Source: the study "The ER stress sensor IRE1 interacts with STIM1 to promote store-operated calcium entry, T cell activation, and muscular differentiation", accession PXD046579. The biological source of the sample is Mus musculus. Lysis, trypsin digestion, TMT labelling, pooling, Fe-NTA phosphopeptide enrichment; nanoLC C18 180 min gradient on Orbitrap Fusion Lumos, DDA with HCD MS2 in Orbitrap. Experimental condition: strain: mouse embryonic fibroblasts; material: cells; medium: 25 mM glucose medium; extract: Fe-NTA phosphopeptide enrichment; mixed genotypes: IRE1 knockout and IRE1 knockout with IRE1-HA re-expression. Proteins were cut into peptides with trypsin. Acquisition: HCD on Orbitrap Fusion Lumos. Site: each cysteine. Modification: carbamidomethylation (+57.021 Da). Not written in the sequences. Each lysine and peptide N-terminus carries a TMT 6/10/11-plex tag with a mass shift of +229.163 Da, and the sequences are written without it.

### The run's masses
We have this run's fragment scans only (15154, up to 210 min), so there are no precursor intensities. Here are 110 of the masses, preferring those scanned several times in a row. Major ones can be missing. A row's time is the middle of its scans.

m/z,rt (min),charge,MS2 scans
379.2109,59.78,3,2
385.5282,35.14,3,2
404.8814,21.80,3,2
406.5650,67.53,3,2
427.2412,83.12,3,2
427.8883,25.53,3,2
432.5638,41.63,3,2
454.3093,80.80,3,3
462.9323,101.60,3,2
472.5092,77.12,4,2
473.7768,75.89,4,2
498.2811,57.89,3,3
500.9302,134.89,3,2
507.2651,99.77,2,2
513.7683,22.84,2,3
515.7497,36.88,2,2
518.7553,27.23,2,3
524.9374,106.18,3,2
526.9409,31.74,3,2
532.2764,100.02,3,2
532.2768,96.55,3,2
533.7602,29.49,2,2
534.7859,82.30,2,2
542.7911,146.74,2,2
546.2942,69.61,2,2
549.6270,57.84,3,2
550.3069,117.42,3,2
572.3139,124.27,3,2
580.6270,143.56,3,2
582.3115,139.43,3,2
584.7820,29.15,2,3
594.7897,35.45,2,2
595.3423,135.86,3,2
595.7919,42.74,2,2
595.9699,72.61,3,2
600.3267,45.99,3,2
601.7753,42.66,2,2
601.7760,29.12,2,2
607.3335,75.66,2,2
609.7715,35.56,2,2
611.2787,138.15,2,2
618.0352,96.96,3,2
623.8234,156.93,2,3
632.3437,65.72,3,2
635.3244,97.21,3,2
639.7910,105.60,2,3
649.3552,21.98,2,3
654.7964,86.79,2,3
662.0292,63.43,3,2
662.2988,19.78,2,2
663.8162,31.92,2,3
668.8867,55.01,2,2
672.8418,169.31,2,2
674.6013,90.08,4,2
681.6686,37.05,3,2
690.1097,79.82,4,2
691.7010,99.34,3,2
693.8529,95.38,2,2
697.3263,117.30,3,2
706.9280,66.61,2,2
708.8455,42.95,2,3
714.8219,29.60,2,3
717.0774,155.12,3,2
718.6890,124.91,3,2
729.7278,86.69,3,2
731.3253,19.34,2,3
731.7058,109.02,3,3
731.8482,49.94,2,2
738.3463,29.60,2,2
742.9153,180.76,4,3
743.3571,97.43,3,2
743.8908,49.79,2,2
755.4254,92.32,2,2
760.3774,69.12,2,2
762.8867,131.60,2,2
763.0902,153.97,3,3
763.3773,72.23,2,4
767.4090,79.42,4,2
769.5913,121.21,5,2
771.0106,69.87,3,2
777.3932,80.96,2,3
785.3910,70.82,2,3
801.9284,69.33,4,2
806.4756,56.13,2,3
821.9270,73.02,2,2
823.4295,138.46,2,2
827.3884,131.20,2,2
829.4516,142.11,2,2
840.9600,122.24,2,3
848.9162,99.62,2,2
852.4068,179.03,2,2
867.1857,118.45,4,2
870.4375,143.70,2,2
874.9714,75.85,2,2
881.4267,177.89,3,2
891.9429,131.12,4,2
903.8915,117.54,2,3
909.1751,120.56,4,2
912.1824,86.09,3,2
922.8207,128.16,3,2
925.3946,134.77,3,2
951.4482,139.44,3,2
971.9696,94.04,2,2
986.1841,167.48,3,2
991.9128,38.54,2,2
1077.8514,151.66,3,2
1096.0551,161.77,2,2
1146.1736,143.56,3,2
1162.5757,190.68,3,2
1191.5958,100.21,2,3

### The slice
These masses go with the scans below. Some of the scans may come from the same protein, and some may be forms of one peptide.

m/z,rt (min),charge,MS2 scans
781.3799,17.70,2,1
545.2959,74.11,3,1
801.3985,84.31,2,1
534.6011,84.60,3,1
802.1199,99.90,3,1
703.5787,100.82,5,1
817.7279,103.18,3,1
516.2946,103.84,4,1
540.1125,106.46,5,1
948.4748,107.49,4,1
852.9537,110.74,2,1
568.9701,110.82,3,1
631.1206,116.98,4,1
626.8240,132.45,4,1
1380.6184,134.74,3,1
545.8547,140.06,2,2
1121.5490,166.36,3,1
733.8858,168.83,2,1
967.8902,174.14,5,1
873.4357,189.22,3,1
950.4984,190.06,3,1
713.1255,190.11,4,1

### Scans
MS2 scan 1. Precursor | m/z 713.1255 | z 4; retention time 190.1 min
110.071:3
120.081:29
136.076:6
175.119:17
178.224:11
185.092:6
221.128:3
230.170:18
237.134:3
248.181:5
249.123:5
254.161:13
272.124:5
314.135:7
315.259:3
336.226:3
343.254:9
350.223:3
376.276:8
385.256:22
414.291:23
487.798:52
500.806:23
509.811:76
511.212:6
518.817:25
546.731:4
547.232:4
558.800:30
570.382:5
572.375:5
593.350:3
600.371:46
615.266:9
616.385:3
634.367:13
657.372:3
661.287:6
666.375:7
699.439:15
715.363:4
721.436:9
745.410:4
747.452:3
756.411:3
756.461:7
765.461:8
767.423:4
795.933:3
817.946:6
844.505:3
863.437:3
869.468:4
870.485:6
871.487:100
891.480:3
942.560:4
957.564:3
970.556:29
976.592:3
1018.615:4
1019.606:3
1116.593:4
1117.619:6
Ranked matches: {"LAWVGDVFTTTPTDPRPLTS[Phospho]PLR": "high, 90%", "LAWVGDVFTTTPTDPRPLT[Phospho]SPLR": "very low, 10%"}
The doubt is over which residue is modified.
Peak identities under the best match: 175.119 -> y1, 385.256 -> y3, 863.437 -> y7, 1116.593 -> y9, 558.800 -> y9^2, 715.363 -> y12^2, 343.254 -> b1, 414.291 -> b2, 600.371 -> b3, 699.439 -> b4, 756.461 -> b5, 871.487 -> b6, 970.556 -> b7, 1117.619 -> b8, 765.461 -> y7-H3PO4, 1018.615 -> y9-H3PO4, 509.811 -> y9-H3PO4^2, 666.375 -> y12-H3PO4^2, 767.423 -> y14-H3PO4^2, 817.946 -> y15-H3PO4^2, 891.480 -> y16-H3PO4^2, 315.259 -> a1, 572.375 -> a3, 942.560 -> a7, 221.128 -> FT-CO internal, 249.123 -> FT internal, 254.161 -> PR internal, 272.124 -> VGD internal, 314.135 -> PTD internal, 120.081 -> imm F, 230.170 -> whole tag

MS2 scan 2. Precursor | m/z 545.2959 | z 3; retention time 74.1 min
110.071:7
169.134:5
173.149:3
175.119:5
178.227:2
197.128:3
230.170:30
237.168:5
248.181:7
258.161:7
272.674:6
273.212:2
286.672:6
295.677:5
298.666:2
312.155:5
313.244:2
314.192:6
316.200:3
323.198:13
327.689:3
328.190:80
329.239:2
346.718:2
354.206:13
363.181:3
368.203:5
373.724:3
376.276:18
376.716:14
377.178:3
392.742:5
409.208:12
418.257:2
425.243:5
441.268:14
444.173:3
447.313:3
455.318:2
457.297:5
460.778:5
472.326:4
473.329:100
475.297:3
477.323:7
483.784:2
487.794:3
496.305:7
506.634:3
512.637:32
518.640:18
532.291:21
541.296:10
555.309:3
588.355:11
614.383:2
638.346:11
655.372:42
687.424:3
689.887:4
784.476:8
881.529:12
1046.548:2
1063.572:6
Ranked matches: {"ERGT[Phospho]PPVDPK": "very high, 99%"}
Peak identities: 376.276 -> y1, 473.329 -> y2, 237.168 -> y2^2, 588.355 -> y3, 687.424 -> y4, 784.476 -> y5, 392.742 -> y5^2, 881.529 -> y6, 441.268 -> y6^2, 258.161 -> b2^2, 286.672 -> b3^2, 377.178 -> b4^2, 455.318 -> y2-H2O, 555.309 -> b3-NH3, 655.372 -> b4-H3PO4, 328.190 -> b4-H3PO4^2, 376.716 -> b5-H3PO4^2, 425.243 -> b6-H3PO4^2, 1063.572 -> b8-H3PO4, 532.291 -> b8-H3PO4^2, 512.637 -> p-H3PO4^3, 169.134 -> PV-CO internal, 197.128 -> PV internal, 312.155 -> PVD internal, 409.208 -> PPVD internal, 230.170 -> whole tag

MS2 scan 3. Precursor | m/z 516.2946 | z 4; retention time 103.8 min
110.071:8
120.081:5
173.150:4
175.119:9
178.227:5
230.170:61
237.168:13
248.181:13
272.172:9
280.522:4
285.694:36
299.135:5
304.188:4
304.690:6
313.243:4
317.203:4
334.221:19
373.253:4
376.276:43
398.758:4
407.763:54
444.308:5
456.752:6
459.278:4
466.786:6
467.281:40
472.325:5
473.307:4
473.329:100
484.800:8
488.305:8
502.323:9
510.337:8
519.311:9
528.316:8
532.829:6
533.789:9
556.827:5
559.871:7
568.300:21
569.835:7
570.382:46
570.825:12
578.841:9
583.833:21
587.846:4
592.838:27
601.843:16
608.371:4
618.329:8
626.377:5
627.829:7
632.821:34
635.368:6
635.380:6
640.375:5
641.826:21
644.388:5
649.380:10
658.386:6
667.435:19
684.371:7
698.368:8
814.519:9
Ranked matches: {"KGTS[Phospho]PGSELPPPK": "high, 90%", "KGT[Phospho]SPGSELPPPK": "very low, 10%"}
The doubt is over which residue is modified.
Peak identities under the best match: 376.276 -> y1, 473.329 -> y2, 237.168 -> y2^2, 570.382 -> y3, 285.694 -> y3^2, 667.435 -> y4, 334.221 -> y4^2, 373.253 -> b3^2, 456.752 -> b4^2, 533.789 -> b6^2, 641.826 -> b8^2, 698.368 -> b9^2, 814.519 -> b4-H3PO4, 407.763 -> b4-H3PO4^2, 484.800 -> b6-H3PO4^2, 528.316 -> b7-H3PO4^2, 568.300 -> b7-H2O^2, 592.838 -> b8-H3PO4^2, 632.821 -> b8-H2O^2, 649.380 -> b9-H3PO4^2, 230.170 -> whole tag

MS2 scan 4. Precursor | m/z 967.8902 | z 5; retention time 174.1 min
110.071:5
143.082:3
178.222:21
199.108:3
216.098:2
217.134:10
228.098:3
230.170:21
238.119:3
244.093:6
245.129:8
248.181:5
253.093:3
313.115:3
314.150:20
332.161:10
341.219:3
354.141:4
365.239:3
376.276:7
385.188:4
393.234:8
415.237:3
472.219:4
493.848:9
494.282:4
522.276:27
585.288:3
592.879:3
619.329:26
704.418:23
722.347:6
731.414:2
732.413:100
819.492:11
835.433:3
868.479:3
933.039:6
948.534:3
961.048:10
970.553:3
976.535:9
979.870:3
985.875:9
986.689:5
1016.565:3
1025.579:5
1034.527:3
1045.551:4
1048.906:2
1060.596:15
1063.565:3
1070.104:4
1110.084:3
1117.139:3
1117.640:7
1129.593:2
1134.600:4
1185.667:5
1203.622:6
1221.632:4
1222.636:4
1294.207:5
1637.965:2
Ranked matches: {"YEPIPFSASMNESTPTGITDHIAQGPEPNLEES[Phospho]PKRK": "high, 90%"}
Peak identities: 376.276 -> y1, 986.689 -> y4, 493.848 -> y4^2, 868.479 -> y10^2, 393.234 -> b1, 522.276 -> b2, 619.329 -> b3, 732.413 -> b4, 976.535 -> b6, 1063.565 -> b7, 1134.600 -> b8, 1221.632 -> b9, 592.879 -> y6-H3PO4^2, 1637.965 -> y10-H3PO4, 819.492 -> y10-H3PO4^2, 961.048 -> y13-H3PO4^2, 1060.596 -> y15-H3PO4^2, 1117.139 -> y16-H3PO4^2, 1185.667 -> y17-H3PO4^2, 1045.551 -> b7-H2O, 1203.622 -> b9-H2O, 365.239 -> a1, 494.282 -> a2, 704.418 -> a4, 948.534 -> a6, 199.108 -> TP internal, 216.098 -> NE-CO internal, 217.134 -> PF-CO internal, 244.093 -> NE internal, 245.129 -> PF internal, 253.093 -> DH internal, 314.150 -> PFS-H2O internal, 332.161 -> PFS internal, 354.141 -> TDH internal, 585.288 -> PTGITD internal, 110.071 -> imm H, 230.170 -> whole tag, 1117.640 -> y16-H3PO4^2+i, 1222.636 -> b9+i

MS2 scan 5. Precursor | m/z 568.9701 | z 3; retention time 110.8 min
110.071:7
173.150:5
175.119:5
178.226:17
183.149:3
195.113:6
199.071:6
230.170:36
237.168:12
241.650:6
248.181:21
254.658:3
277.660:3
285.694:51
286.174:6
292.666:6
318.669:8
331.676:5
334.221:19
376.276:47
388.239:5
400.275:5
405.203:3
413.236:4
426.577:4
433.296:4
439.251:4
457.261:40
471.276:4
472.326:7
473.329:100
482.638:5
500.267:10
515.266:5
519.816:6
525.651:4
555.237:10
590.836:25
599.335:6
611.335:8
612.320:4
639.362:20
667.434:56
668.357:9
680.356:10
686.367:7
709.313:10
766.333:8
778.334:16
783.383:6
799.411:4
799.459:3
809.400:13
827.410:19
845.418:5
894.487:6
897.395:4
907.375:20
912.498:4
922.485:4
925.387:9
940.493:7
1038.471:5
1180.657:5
Compared with scan 3, the neutral mass is about 357.26 Da lighter. Shared peaks include that scan's y1, y2, y2^2, y3^2, y4 and y4^2.
Ranked matches: {"GTS[Phospho]PGSELPPPK": "very high, 98%"}
Peak identities: 376.276 -> y1, 473.329 -> y2, 237.168 -> y2^2, 285.694 -> y3^2, 667.434 -> y4, 334.221 -> y4^2, 388.239 -> b2, 555.237 -> b3, 709.313 -> b5, 925.387 -> b7, 1038.471 -> b8, 457.261 -> b3-H3PO4, 611.335 -> b5-H3PO4, 778.334 -> b6-H2O, 827.410 -> b7-H3PO4, 907.375 -> b7-H2O, 940.493 -> b8-H3PO4, 897.395 -> a7, 195.113 -> PP internal, 230.170 -> whole tag

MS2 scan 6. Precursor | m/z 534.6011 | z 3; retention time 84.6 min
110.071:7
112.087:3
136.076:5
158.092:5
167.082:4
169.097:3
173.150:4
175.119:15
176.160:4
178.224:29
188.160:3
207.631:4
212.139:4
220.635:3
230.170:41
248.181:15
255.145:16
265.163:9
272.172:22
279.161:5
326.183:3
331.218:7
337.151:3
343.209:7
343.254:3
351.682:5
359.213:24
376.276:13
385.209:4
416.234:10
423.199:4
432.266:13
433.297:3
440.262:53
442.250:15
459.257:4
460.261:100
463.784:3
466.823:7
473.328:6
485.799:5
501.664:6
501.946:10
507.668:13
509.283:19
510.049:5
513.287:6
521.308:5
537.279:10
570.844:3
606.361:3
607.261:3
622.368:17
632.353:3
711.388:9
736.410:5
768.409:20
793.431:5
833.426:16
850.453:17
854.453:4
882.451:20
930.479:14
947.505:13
Ranked matches: {"ETPPGGNLS[Phospho]PAPR": "very high, 99%"}
Peak identities: 175.119 -> y1, 272.172 -> y2, 343.209 -> y3, 440.262 -> y4, 220.635 -> y4^2, 607.261 -> y5, 359.213 -> b1, 460.261 -> b2, 711.388 -> b5, 768.409 -> b6, 882.451 -> b7, 158.092 -> y1-NH3, 255.145 -> y2-NH3, 326.183 -> y3-NH3, 509.283 -> y5-H3PO4, 622.368 -> y6-H3PO4, 736.410 -> y7-H3PO4, 793.431 -> y8-H3PO4, 850.453 -> y9-H3PO4, 947.505 -> y10-H3PO4, 442.250 -> b2-H2O, 331.218 -> a1, 432.266 -> a2, 854.453 -> a7, 501.946 -> p-H3PO4^3, 169.097 -> PA internal, 423.199 -> PPGGN internal, 112.087 -> imm R-NH3, 230.170 -> whole tag

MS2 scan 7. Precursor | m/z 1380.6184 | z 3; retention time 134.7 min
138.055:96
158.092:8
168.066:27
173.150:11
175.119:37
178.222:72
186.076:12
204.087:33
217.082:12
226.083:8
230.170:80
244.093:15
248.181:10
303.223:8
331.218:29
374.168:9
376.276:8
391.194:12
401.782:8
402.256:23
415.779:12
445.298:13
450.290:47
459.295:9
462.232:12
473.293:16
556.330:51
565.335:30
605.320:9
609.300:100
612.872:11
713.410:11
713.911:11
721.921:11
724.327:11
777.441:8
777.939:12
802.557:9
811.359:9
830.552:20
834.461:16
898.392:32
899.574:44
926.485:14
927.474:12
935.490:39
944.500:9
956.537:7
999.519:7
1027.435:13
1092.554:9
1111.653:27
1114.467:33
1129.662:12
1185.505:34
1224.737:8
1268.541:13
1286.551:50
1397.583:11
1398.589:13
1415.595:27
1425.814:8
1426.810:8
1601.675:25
Ranked matches: {"TAAKS[Phospho]PDLSNQNSDQANEEWETASESSDFASER": "very high, 99%"}
Peak identities: 175.119 -> y1, 391.194 -> y3, 462.232 -> y4, 609.300 -> y5, 724.327 -> y6, 811.359 -> y7, 898.392 -> y8, 1027.435 -> y9, 1114.467 -> y10, 1185.505 -> y11, 1286.551 -> y12, 1415.595 -> y13, 1601.675 -> y14, 331.218 -> b1, 402.256 -> b2, 473.293 -> b3, 830.552 -> b4, 415.779 -> b4^2, 605.320 -> b7^2, 158.092 -> y1-NH3, 374.168 -> y3-NH3, 1268.541 -> y12-H2O, 1397.583 -> y13-H2O, 899.574 -> b5-H3PO4, 450.290 -> b5-H3PO4^2, 1111.653 -> b7-H3PO4, 556.330 -> b7-H3PO4^2, 1224.737 -> b8-H3PO4, 612.872 -> b8-H3PO4^2, 1425.814 -> b10-H3PO4, 713.410 -> b10-H3PO4^2, 777.441 -> b11-H3PO4^2, 834.461 -> b12-H3PO4^2, 935.490 -> b14-H3PO4^2, 999.519 -> b15-H3PO4^2, 303.223 -> a1, 445.298 -> a3, 802.557 -> a4, 217.082 -> SE internal, 244.093 -> DQ internal, 230.170 -> whole tag, 713.911 -> b10-H3PO4^2+i, 777.939 -> b11-H3PO4^2+i, 1398.589 -> y13-H2O+i, 1426.810 -> b10-H3PO4+i

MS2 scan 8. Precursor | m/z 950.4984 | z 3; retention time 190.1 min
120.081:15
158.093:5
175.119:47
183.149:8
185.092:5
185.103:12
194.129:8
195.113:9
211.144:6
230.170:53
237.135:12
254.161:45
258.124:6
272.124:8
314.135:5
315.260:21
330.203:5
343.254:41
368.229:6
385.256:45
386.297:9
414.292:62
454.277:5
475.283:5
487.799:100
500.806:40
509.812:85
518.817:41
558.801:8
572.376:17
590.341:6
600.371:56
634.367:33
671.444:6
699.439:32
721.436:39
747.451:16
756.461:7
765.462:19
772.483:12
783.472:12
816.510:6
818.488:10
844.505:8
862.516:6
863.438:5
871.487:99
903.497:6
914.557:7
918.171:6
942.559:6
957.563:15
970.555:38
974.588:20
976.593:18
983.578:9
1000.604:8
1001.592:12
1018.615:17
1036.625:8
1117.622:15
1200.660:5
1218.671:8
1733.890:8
The same neutral mass as scan 1, in a different charge state and at about the same time. Recurring here: scan 1's b5, b6, b7, b8, y1, y3, y7 and y9^2.
Ranked matches: {"LAWVGDVFTTTPTDPRPLTS[Phospho]PLR": "very high, 98%"}
Peak identities: 175.119 -> y1, 385.256 -> y3, 863.438 -> y7, 558.801 -> y9^2, 343.254 -> b1, 414.292 -> b2, 600.371 -> b3, 699.439 -> b4, 756.461 -> b5, 871.487 -> b6, 970.555 -> b7, 1117.622 -> b8, 1218.671 -> b9, 1733.890 -> b14, 158.093 -> y1-NH3, 368.229 -> y3-NH3, 454.277 -> y4-H3PO4, 765.462 -> y7-H3PO4, 1018.615 -> y9-H3PO4, 509.812 -> y9-H3PO4^2, 1200.660 -> b9-H2O, 315.260 -> a1, 386.297 -> a2, 572.376 -> a3, 671.444 -> a4, 942.559 -> a7, 183.149 -> PL-CO internal, 211.144 -> PL internal, 254.161 -> PR internal, 258.124 -> AW internal, 272.124 -> VGD internal, 314.135 -> PTD internal, 120.081 -> imm F, 230.170 -> whole tag

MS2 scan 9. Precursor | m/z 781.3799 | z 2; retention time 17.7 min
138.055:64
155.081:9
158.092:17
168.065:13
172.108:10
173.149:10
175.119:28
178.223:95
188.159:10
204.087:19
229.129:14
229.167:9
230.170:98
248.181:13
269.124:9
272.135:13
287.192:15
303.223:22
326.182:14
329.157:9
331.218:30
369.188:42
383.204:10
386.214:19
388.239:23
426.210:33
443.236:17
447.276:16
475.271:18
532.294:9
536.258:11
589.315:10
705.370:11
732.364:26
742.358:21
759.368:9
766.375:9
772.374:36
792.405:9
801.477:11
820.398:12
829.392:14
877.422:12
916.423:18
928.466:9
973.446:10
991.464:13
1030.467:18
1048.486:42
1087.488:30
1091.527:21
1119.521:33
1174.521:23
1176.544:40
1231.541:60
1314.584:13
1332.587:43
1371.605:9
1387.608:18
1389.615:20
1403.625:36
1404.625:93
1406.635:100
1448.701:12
Ranked matches: {"TGSGGGSSGGGGAGPGGR": "very high, 99%"}
Peak identities: 175.119 -> y1, 386.214 -> y4, 443.236 -> y5, 742.358 -> y10, 829.392 -> y11, 916.423 -> y12, 973.446 -> y13, 1030.467 -> y14, 1087.488 -> y15, 1174.521 -> y16, 1231.541 -> y17, 331.218 -> b1, 388.239 -> b2, 475.271 -> b3, 532.294 -> b4, 589.315 -> b5, 820.398 -> b8, 877.422 -> b9, 991.464 -> b11, 1048.486 -> b12, 1119.521 -> b13, 1176.544 -> b14, 158.092 -> y1-NH3, 272.135 -> y3-NH3, 369.188 -> y4-NH3, 426.210 -> y5-NH3, 303.223 -> a1, 447.276 -> a3, 792.405 -> a8, 1091.527 -> a13, 772.374 -> p-H2O^2, 155.081 -> GP internal, 269.124 -> GPGG internal, 230.170 -> whole tag

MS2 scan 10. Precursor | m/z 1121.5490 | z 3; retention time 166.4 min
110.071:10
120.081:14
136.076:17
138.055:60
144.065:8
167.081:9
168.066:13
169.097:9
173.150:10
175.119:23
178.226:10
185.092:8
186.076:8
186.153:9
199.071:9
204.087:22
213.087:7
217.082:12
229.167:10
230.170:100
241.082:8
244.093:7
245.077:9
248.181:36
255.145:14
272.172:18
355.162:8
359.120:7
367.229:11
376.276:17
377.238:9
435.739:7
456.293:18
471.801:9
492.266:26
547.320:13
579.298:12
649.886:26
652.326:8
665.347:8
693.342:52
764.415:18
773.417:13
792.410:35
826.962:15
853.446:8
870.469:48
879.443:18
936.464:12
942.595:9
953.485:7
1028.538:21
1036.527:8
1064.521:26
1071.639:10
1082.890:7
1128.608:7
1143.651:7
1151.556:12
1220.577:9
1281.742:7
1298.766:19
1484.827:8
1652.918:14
Ranked matches: {"FDSNVSGQSSFGTS[Phospho]PAADNIEKEALPR": "moderate, 75%", "FDSNVSGQSS[Phospho]FGTSPAADNIEKEALPR": "very low, 15%", "FDSNVSGQSSFGT[Phospho]SPAADNIEKEALPR": "very low, 5%"}
The doubt is over which residue is modified.
Peak identities under the best match: 175.119 -> y1, 272.172 -> y2, 456.293 -> y4, 942.595 -> y6, 471.801 -> y6^2, 1071.639 -> y7, 1298.766 -> y9, 649.886 -> y9^2, 1484.827 -> y11, 1652.918 -> y13, 826.962 -> y13^2, 377.238 -> b1, 492.266 -> b2, 579.298 -> b3, 693.342 -> b4, 792.410 -> b5, 879.443 -> b6, 936.464 -> b7, 1064.521 -> b8, 1151.556 -> b9, 255.145 -> y2-NH3, 1281.742 -> y9-NH3, 1220.577 -> b10-H2O, 665.347 -> a4, 764.415 -> a5, 1036.527 -> a8, 169.097 -> PA internal, 355.162 -> PAAD internal, 120.081 -> imm F, 230.170 -> whole tag

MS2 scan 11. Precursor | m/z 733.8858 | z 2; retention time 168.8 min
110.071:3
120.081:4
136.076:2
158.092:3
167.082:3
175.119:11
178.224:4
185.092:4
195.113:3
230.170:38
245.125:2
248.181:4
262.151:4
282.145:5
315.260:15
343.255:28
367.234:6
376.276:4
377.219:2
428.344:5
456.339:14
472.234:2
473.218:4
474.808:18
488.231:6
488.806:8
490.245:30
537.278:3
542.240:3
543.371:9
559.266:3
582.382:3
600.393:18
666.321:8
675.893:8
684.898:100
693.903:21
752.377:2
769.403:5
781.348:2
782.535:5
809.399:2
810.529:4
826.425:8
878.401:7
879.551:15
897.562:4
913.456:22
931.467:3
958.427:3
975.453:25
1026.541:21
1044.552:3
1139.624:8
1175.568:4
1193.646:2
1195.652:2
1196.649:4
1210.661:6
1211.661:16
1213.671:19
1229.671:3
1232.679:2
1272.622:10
Ranked matches: {"LISGPLS[Phospho]PMSR": "very high, 99%"}
Peak identities: 175.119 -> y1, 262.151 -> y2, 490.245 -> y4, 343.255 -> b1, 456.339 -> b2, 543.371 -> b3, 600.393 -> b4, 810.529 -> b6, 158.092 -> y1-NH3, 245.125 -> y2-NH3, 472.234 -> y4-H2O, 473.218 -> y4-NH3, 559.266 -> y5-H3PO4, 769.403 -> y7-H3PO4, 826.425 -> y8-H3PO4, 913.456 -> y9-H3PO4, 1026.541 -> y10-H3PO4, 582.382 -> b4-H2O, 879.551 -> b7-H3PO4, 315.260 -> a1, 428.344 -> a2, 782.535 -> a6, 684.898 -> p-H3PO4^2, 230.170 -> whole tag

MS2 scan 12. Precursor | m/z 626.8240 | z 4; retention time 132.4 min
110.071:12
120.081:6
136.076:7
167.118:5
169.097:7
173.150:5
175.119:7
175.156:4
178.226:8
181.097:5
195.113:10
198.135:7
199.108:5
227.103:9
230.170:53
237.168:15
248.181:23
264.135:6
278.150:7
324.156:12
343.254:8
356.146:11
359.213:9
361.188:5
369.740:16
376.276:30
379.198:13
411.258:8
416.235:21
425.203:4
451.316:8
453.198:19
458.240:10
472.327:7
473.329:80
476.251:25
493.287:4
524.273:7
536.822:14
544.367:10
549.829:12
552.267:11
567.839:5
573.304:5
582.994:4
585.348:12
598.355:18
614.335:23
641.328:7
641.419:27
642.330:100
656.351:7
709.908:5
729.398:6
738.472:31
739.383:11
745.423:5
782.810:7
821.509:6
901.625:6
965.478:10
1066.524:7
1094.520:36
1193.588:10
Ranked matches: {"EGPEPPEEVPPPTT[Phospho]PPAPK": "very high, 98%"}
Peak identities: 376.276 -> y1, 473.329 -> y2, 237.168 -> y2^2, 544.367 -> y3, 641.419 -> y4, 738.472 -> y5, 369.740 -> y5^2, 656.351 -> y10^2, 359.213 -> b1, 416.235 -> b2, 642.330 -> b4, 739.383 -> b5, 965.478 -> b7, 1094.520 -> b8, 1193.588 -> b9, 821.509 -> y6-H3PO4, 411.258 -> y6-H3PO4^2, 614.335 -> a4, 1066.524 -> a8, 167.118 -> PP-CO internal, 169.097 -> PA internal, 181.097 -> PT-H2O internal, 195.113 -> PP internal, 199.108 -> PT internal, 227.103 -> PE internal, 324.156 -> PEP internal, 356.146 -> PEE internal, 453.198 -> EPPE internal, 552.267 -> PPEEV internal, 230.170 -> whole tag

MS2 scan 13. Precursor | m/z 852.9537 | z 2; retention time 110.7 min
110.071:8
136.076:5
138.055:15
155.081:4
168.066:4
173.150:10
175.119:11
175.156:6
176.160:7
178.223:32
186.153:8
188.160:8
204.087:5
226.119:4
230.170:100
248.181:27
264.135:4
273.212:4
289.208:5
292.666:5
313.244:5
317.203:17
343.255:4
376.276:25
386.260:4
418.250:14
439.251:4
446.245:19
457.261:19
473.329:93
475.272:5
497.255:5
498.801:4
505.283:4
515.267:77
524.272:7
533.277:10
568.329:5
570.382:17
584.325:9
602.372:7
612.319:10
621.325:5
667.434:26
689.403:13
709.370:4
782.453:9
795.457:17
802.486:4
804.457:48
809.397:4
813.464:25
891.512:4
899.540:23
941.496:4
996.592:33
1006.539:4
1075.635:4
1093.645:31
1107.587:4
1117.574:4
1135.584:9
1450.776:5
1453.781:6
Same neutral mass as scan 5, in a different charge state and at about the same time. Recurring here: that scan's y1, y2 and y4.
Ranked matches: {"GTS[Phospho]PGSELPPPK": "moderate, 70%", "GTSPGS[Phospho]ELPPPK": "very low, 20%"}
The doubt is over which residue is modified.
Peak identities under the best match: 376.276 -> y1, 473.329 -> y2, 570.382 -> y3, 667.434 -> y4, 996.592 -> y7, 498.801 -> y7^2, 457.261 -> b3-H3PO4, 230.170 -> whole tag

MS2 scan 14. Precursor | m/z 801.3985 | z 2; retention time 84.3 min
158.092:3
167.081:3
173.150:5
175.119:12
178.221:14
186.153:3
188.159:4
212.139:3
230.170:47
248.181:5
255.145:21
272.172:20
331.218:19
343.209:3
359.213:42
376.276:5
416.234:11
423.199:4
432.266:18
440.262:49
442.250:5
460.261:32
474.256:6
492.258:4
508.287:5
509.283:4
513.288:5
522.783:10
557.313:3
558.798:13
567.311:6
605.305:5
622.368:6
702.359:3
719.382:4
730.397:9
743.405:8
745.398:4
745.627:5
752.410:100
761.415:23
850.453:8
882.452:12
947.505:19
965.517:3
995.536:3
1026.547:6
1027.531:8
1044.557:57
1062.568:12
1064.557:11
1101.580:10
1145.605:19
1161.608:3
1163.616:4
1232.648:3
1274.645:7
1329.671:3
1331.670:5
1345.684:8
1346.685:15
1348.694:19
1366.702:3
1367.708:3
Same neutral mass as scan 6, in a different charge state and at about the same time. Recurring here: scan 6's b1, b2, b7, y1, y2, y3 and y4.
Ranked matches: {"ETPPGGNLS[Phospho]PAPR": "very high, 99%"}
Peak identities: 175.119 -> y1, 272.172 -> y2, 343.209 -> y3, 440.262 -> y4, 359.213 -> b1, 460.261 -> b2, 557.313 -> b3, 882.452 -> b7, 995.536 -> b8, 158.092 -> y1-NH3, 255.145 -> y2-NH3, 509.283 -> y5-H3PO4, 622.368 -> y6-H3PO4, 850.453 -> y9-H3PO4, 947.505 -> y10-H3PO4, 474.256 -> y10-H3PO4^2, 1044.557 -> y11-H3PO4, 522.783 -> y11-H3PO4^2, 1145.605 -> y12-H3PO4, 442.250 -> b2-H2O, 1064.557 -> b9-H3PO4, 1161.608 -> b10-H3PO4, 1232.648 -> b11-H3PO4, 331.218 -> a1, 432.266 -> a2, 752.410 -> p-H3PO4^2, 423.199 -> PPGGN internal, 230.170 -> whole tag

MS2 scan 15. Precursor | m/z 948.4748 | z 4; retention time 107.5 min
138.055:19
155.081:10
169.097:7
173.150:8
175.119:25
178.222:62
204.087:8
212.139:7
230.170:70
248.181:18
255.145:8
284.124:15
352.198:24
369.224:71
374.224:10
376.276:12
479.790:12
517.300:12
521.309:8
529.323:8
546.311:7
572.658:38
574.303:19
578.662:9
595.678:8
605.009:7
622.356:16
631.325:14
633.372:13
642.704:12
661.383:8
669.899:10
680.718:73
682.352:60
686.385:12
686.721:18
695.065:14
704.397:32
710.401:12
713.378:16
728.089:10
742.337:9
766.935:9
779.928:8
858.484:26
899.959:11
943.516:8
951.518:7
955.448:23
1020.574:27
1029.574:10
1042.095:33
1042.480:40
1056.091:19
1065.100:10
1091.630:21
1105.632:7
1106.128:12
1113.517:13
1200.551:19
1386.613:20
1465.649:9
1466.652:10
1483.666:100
Ranked matches: {"GSAEGPPKRPGGPS[Phospho]PLNAVPGESASGSEPSEPPR": "very high, 99%"}
Peak identities: 175.119 -> y1, 369.224 -> y3, 682.352 -> y6, 955.448 -> y9, 1042.480 -> y10, 1113.517 -> y11, 1200.551 -> y12, 1386.613 -> y14, 1483.666 -> y15, 742.337 -> y15^2, 374.224 -> b2, 574.303 -> b4, 631.325 -> b5, 669.899 -> b9^2, 517.300 -> b12^3, 713.378 -> b17^3, 255.145 -> y2-NH3, 352.198 -> y3-NH3, 1465.649 -> y15-H2O, 1466.652 -> y15-NH3, 661.383 -> b9-NH3^2, 766.935 -> b12-NH3^2, 858.484 -> b14-H3PO4^2, 1020.574 -> b17-H3PO4^2, 1056.091 -> b18-H3PO4^2, 1105.632 -> b19-H3PO4^2, 546.311 -> a4, 155.081 -> GP internal, 284.124 -> EGP internal, 230.170 -> whole tag, 1106.128 -> b19-H3PO4^2+i

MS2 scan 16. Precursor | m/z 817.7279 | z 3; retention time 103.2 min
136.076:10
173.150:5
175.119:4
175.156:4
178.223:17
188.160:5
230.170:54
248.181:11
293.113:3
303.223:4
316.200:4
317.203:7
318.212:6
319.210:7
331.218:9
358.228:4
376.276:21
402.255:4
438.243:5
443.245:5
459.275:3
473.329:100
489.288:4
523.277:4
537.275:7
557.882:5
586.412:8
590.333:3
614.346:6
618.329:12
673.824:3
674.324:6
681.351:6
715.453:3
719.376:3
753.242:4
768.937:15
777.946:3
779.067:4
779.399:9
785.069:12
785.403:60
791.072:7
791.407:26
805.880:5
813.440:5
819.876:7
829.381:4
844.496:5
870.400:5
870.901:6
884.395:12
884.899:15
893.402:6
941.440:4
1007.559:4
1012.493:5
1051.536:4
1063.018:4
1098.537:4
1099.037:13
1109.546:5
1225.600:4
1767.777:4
Ranked matches: {"TASETRS[Phospho]EGSEYEEIPK": "high, 90%", "TASETRSEGS[Phospho]EYEEIPK": "very low, 5%"}
The doubt is over which residue is modified.
Peak identities under the best match: 376.276 -> y1, 473.329 -> y2, 586.412 -> y3, 715.453 -> y4, 358.228 -> y4^2, 844.496 -> y5, 1007.559 -> y6, 331.218 -> b1, 402.255 -> b2, 489.288 -> b3, 618.329 -> b4, 719.376 -> b5, 438.243 -> b6^2, 537.275 -> b8-H3PO4^2, 673.824 -> b11-H3PO4^2, 819.876 -> b13-H3PO4^2, 1767.777 -> b14-H3PO4, 884.395 -> b14-H3PO4^2, 303.223 -> a1, 590.333 -> a4, 785.069 -> p-H3PO4^3, 136.076 -> imm Y, 230.170 -> whole tag, 884.899 -> b14-H3PO4^2+i

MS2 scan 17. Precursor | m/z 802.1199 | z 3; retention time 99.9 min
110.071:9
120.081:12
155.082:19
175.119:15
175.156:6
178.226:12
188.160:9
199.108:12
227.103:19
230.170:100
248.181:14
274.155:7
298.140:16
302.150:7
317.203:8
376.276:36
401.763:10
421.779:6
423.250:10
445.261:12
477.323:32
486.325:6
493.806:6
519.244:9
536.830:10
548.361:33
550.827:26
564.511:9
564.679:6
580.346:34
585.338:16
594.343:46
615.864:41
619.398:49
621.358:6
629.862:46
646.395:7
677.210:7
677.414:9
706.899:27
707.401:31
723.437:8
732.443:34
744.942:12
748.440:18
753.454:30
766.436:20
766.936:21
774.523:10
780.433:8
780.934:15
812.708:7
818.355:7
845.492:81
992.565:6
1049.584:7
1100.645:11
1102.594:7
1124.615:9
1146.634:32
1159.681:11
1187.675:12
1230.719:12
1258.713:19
Ranked matches: {"SQKPSNSAPGFPEAATK": "very high, 99%"}
Peak identities: 376.276 -> y1, 477.323 -> y2, 548.361 -> y3, 619.398 -> y4, 748.440 -> y5, 845.492 -> y6, 423.250 -> y6^2, 992.565 -> y7, 1049.584 -> y8, 1146.634 -> y9, 317.203 -> b1, 445.261 -> b2, 401.763 -> b3^2, 493.806 -> b5^2, 1100.645 -> b6, 550.827 -> b6^2, 1187.675 -> b7, 594.343 -> b7^2, 1258.713 -> b8, 629.862 -> b8^2, 706.899 -> b10^2, 780.433 -> b11^2, 585.338 -> b7-H2O^2, 774.523 -> a3, 1159.681 -> a7, 1230.719 -> a8, 155.082 -> PG internal, 199.108 -> PE-CO internal, 227.103 -> PE internal, 298.140 -> PEA internal, 302.150 -> PGF internal, 486.325 -> QK internal, 120.081 -> imm F, 230.170 -> whole tag, 707.401 -> b10^2+i

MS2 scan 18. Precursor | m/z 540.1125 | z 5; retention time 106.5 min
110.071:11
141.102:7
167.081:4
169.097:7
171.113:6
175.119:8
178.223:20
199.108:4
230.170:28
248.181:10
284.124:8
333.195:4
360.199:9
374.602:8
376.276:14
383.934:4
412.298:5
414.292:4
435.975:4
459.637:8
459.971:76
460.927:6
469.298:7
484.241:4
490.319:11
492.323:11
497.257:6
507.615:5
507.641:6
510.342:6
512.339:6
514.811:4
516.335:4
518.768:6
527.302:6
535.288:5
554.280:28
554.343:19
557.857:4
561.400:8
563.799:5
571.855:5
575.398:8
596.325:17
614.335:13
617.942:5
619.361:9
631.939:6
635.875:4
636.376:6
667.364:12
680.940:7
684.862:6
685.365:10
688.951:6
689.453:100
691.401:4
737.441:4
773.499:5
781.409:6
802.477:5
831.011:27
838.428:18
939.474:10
Ranked matches: {"KPRPVILDPADPTGNLGHNAR": "very high, 99%"}
Peak identities: 175.119 -> y1, 360.199 -> y3, 497.257 -> y4, 554.280 -> y5, 667.364 -> y6, 781.409 -> y7, 838.428 -> y8, 939.474 -> y9, 518.768 -> y10^2, 575.398 -> b6^2, 383.934 -> b6^3, 631.939 -> b7^2, 689.453 -> b8^2, 459.971 -> b8^3, 492.323 -> b9^3, 773.499 -> b10^2, 831.011 -> b11^2, 554.343 -> b11^3, 510.342 -> b5-NH3^2, 680.940 -> b8-NH3^2, 141.102 -> PA-CO internal, 169.097 -> PA internal, 171.113 -> LG internal, 199.108 -> PT internal, 284.124 -> DPA internal, 110.071 -> imm H, 230.170 -> whole tag

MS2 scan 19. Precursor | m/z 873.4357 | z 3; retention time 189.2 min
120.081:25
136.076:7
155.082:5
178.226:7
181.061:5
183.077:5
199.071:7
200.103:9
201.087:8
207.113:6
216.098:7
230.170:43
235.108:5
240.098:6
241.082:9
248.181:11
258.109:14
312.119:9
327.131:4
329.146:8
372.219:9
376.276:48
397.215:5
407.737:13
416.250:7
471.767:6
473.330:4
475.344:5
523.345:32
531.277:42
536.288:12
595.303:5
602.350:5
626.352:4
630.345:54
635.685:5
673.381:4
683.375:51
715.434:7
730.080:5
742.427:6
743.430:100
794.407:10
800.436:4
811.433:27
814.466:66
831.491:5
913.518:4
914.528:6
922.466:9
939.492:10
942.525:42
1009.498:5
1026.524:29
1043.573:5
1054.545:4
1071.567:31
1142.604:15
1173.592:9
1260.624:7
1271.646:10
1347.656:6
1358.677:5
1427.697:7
Ranked matches: {"WDVLAQEAESSFSQQCFK": "very high, 99%"}
Peak identities: 376.276 -> y1, 523.345 -> y2, 683.375 -> y3, 811.433 -> y4, 939.492 -> y5, 1026.524 -> y6, 1173.592 -> y7, 1260.624 -> y8, 1347.656 -> y9, 416.250 -> b1, 531.277 -> b2, 630.345 -> b3, 743.430 -> b4, 814.466 -> b5, 942.525 -> b6, 1071.567 -> b7, 1142.604 -> b8, 1271.646 -> b9, 1358.677 -> b10, 794.407 -> y4-NH3, 922.466 -> y5-NH3, 1009.498 -> y6-NH3, 1054.545 -> b7-NH3, 1427.697 -> b11-H2O, 602.350 -> a3, 715.434 -> a4, 914.528 -> a6, 1043.573 -> a7, 183.077 -> EA-H2O internal, 200.103 -> AQ internal, 201.087 -> EA internal, 207.113 -> SF-CO internal, 216.098 -> SQ internal, 235.108 -> SF internal, 240.098 -> QE-H2O internal, 258.109 -> QE internal, 329.146 -> AQE internal, 120.081 -> imm F, 230.170 -> whole tag

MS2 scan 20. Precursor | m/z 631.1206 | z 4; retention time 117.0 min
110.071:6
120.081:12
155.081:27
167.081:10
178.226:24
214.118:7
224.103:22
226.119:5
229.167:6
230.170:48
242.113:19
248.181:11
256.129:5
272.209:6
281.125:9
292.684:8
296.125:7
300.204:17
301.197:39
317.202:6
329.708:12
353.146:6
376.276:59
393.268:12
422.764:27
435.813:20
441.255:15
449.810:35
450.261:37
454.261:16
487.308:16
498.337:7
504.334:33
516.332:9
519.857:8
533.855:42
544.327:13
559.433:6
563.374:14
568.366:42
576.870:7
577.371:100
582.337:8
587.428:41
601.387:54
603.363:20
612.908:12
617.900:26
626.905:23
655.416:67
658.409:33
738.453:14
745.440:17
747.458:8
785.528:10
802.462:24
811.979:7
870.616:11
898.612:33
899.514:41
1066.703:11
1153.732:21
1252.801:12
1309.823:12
Ranked matches: {"KPTLPASVGPSEPGSGPQK": "very high, 99%"}
Peak identities: 376.276 -> y1, 504.334 -> y2, 601.387 -> y3, 301.197 -> y3^2, 658.409 -> y4, 329.708 -> y4^2, 745.440 -> y5, 802.462 -> y6, 899.514 -> y7, 450.261 -> y7^2, 587.428 -> b1, 785.528 -> b3, 393.268 -> b3^2, 898.612 -> b4, 449.810 -> b4^2, 498.337 -> b5^2, 1066.703 -> b6, 533.855 -> b6^2, 1153.732 -> b7, 577.371 -> b7^2, 1252.801 -> b8, 626.905 -> b8^2, 1309.823 -> b9, 655.416 -> b9^2, 747.458 -> b11^2, 811.979 -> b12^2, 487.308 -> y2-NH3, 292.684 -> y3-NH3^2, 441.255 -> y7-H2O^2, 568.366 -> b7-H2O^2, 617.900 -> b8-H2O^2, 738.453 -> b11-H2O^2, 559.433 -> a1, 870.616 -> a4, 155.081 -> GP internal, 224.103 -> GPS-H2O internal, 226.119 -> PQ internal, 242.113 -> GPS internal, 256.129 -> PAS internal, 230.170 -> whole tag

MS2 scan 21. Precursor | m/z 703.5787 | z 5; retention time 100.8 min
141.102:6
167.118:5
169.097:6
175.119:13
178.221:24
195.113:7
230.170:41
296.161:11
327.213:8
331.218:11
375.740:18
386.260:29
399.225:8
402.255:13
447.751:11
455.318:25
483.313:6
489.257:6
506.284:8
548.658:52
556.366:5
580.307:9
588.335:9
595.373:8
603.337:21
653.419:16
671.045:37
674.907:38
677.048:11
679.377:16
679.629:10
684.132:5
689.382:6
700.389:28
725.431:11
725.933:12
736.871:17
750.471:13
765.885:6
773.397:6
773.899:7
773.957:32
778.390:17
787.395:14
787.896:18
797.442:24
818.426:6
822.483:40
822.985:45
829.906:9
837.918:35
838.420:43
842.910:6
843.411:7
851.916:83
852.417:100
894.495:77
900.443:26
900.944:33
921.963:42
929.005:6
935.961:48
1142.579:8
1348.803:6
Ranked matches: {"TAWTENARPSETEPAPPTPKPPPPPPHR": "very high, 99%"}
Peak identities: 175.119 -> y1, 506.284 -> y4, 603.337 -> y5, 700.389 -> y6, 797.442 -> y7, 399.225 -> y7^2, 894.495 -> y8, 447.751 -> y8^2, 1348.803 -> y10, 674.907 -> y10^2, 725.431 -> y11^2, 773.957 -> y12^2, 822.483 -> y13^2, 548.658 -> y13^3, 331.218 -> b1, 402.255 -> b2, 588.335 -> b3, 689.382 -> b4, 818.426 -> b5, 580.307 -> b8^2, 736.871 -> b11^2, 787.395 -> b12^2, 851.916 -> b13^2, 900.443 -> b14^2, 935.961 -> b15^2, 489.257 -> y4-NH3, 1142.579 -> b8-NH3, 778.390 -> b12-H2O^2, 842.910 -> b13-H2O^2, 141.102 -> PA-CO internal, 167.118 -> PP-CO internal, 169.097 -> PA internal, 195.113 -> PP internal, 296.161 -> PPT internal, 455.318 -> PK internal, 556.366 -> TPK internal, 653.419 -> PTPK internal, 750.471 -> PPTPK internal, 230.170 -> whole tag, 725.933 -> y11^2+i, 787.896 -> b12^2+i, 822.985 -> y13^2+i, 843.411 -> b13-H2O^2+i, 852.417 -> b13^2+i, 900.944 -> b14^2+i

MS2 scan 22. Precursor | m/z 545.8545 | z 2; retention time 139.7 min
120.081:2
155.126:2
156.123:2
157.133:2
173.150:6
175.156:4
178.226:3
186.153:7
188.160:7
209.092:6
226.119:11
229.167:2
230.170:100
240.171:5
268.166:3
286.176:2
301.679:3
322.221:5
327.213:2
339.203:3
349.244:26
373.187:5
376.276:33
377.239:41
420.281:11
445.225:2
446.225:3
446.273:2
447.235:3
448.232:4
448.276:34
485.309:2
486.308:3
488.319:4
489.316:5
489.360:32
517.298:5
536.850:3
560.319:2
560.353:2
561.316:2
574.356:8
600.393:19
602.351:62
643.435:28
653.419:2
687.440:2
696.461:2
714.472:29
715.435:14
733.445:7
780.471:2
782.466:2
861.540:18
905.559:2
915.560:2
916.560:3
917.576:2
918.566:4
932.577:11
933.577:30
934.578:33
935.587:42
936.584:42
Ranked matches: no reliable match

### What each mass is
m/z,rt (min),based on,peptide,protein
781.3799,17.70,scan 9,TGSGGGSSGGGGAGPGGR,Prrc2a
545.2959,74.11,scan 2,ERGT[Phospho]PPVDPK,Prrc2a
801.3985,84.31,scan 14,ETPPGGNLS[Phospho]PAPR,Prrc2a
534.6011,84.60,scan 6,ETPPGGNLS[Phospho]PAPR,Prrc2a
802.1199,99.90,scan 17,SQKPSNSAPGFPEAATK,Oas3
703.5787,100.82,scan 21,TAWTENARPSETEPAPPTPKPPPPPPHR,Prrc2a
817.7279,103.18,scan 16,TASETRS[Phospho]EGSEYEEIPK (site uncertain),Prrc2a
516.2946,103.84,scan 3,KGTS[Phospho]PGSELPPPK (site uncertain),Prrc2a
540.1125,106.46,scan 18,KPRPVILDPADPTGNLGHNAR,Oas3
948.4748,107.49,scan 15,GSAEGPPKRPGGPS[Phospho]PLNAVPGESASGSEPSEPPR,Prrc2a
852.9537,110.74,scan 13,GTS[Phospho]PGSELPPPK (site uncertain),Prrc2a
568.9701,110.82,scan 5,GTS[Phospho]PGSELPPPK,Prrc2a
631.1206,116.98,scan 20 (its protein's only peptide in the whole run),KPTLPASVGPSEPGSGPQK,Hs1bp3 (rests on one peptide)
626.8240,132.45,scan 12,EGPEPPEEVPPPTT[Phospho]PPAPK,Prrc2a
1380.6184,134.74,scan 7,TAAKS[Phospho]PDLSNQNSDQANEEWETASESSDFASER,Prrc2a
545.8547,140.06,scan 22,unassigned,-
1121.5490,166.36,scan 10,FDSNVSGQSSFGTS[Phospho]PAADNIEKEALPR (site uncertain),Ociad1
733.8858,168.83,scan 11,LISGPLS[Phospho]PMSR,Prrc2a
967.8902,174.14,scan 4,YEPIPFSASMNESTPTGITDHIAQGPEPNLEES[Phospho]PKRK,Ociad1
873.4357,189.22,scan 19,WDVLAQEAESSFSQQCFK,Oas3
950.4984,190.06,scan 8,LAWVGDVFTTTPTDPRPLTS[Phospho]PLR,Prrc2a
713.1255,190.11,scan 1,LAWVGDVFTTTPTDPRPLTS[Phospho]PLR (site uncertain),Prrc2a

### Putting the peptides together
- Scans 1, 2, 3, 5, 6, 7, 8, 9, 11, 12, 13, 14, 15, 16 and 21: 12 peptides of Protein PRRC2A (Prrc2a, Q7TSC1). These scans cover residues 375-415, 596-614, 779-811, 994-1006, 1081-1097, 1211-1221, 1298-1330, 1401-1418 and 1674-1707 of its 2158 residues.
- Scans 4 and 10: 2 peptides of OCIA domain-containing protein 1 (Ociad1, Q9CRD0). These scans cover residues 134-197 of its 247 residues.
- Scans 17, 18 and 19: 3 peptides of 2'-5'-oligoadenylate synthase 3 (Oas3, Q8VI93). These scans cover residues 311-328, 378-394 and 1084-1104 of its 1138 residues.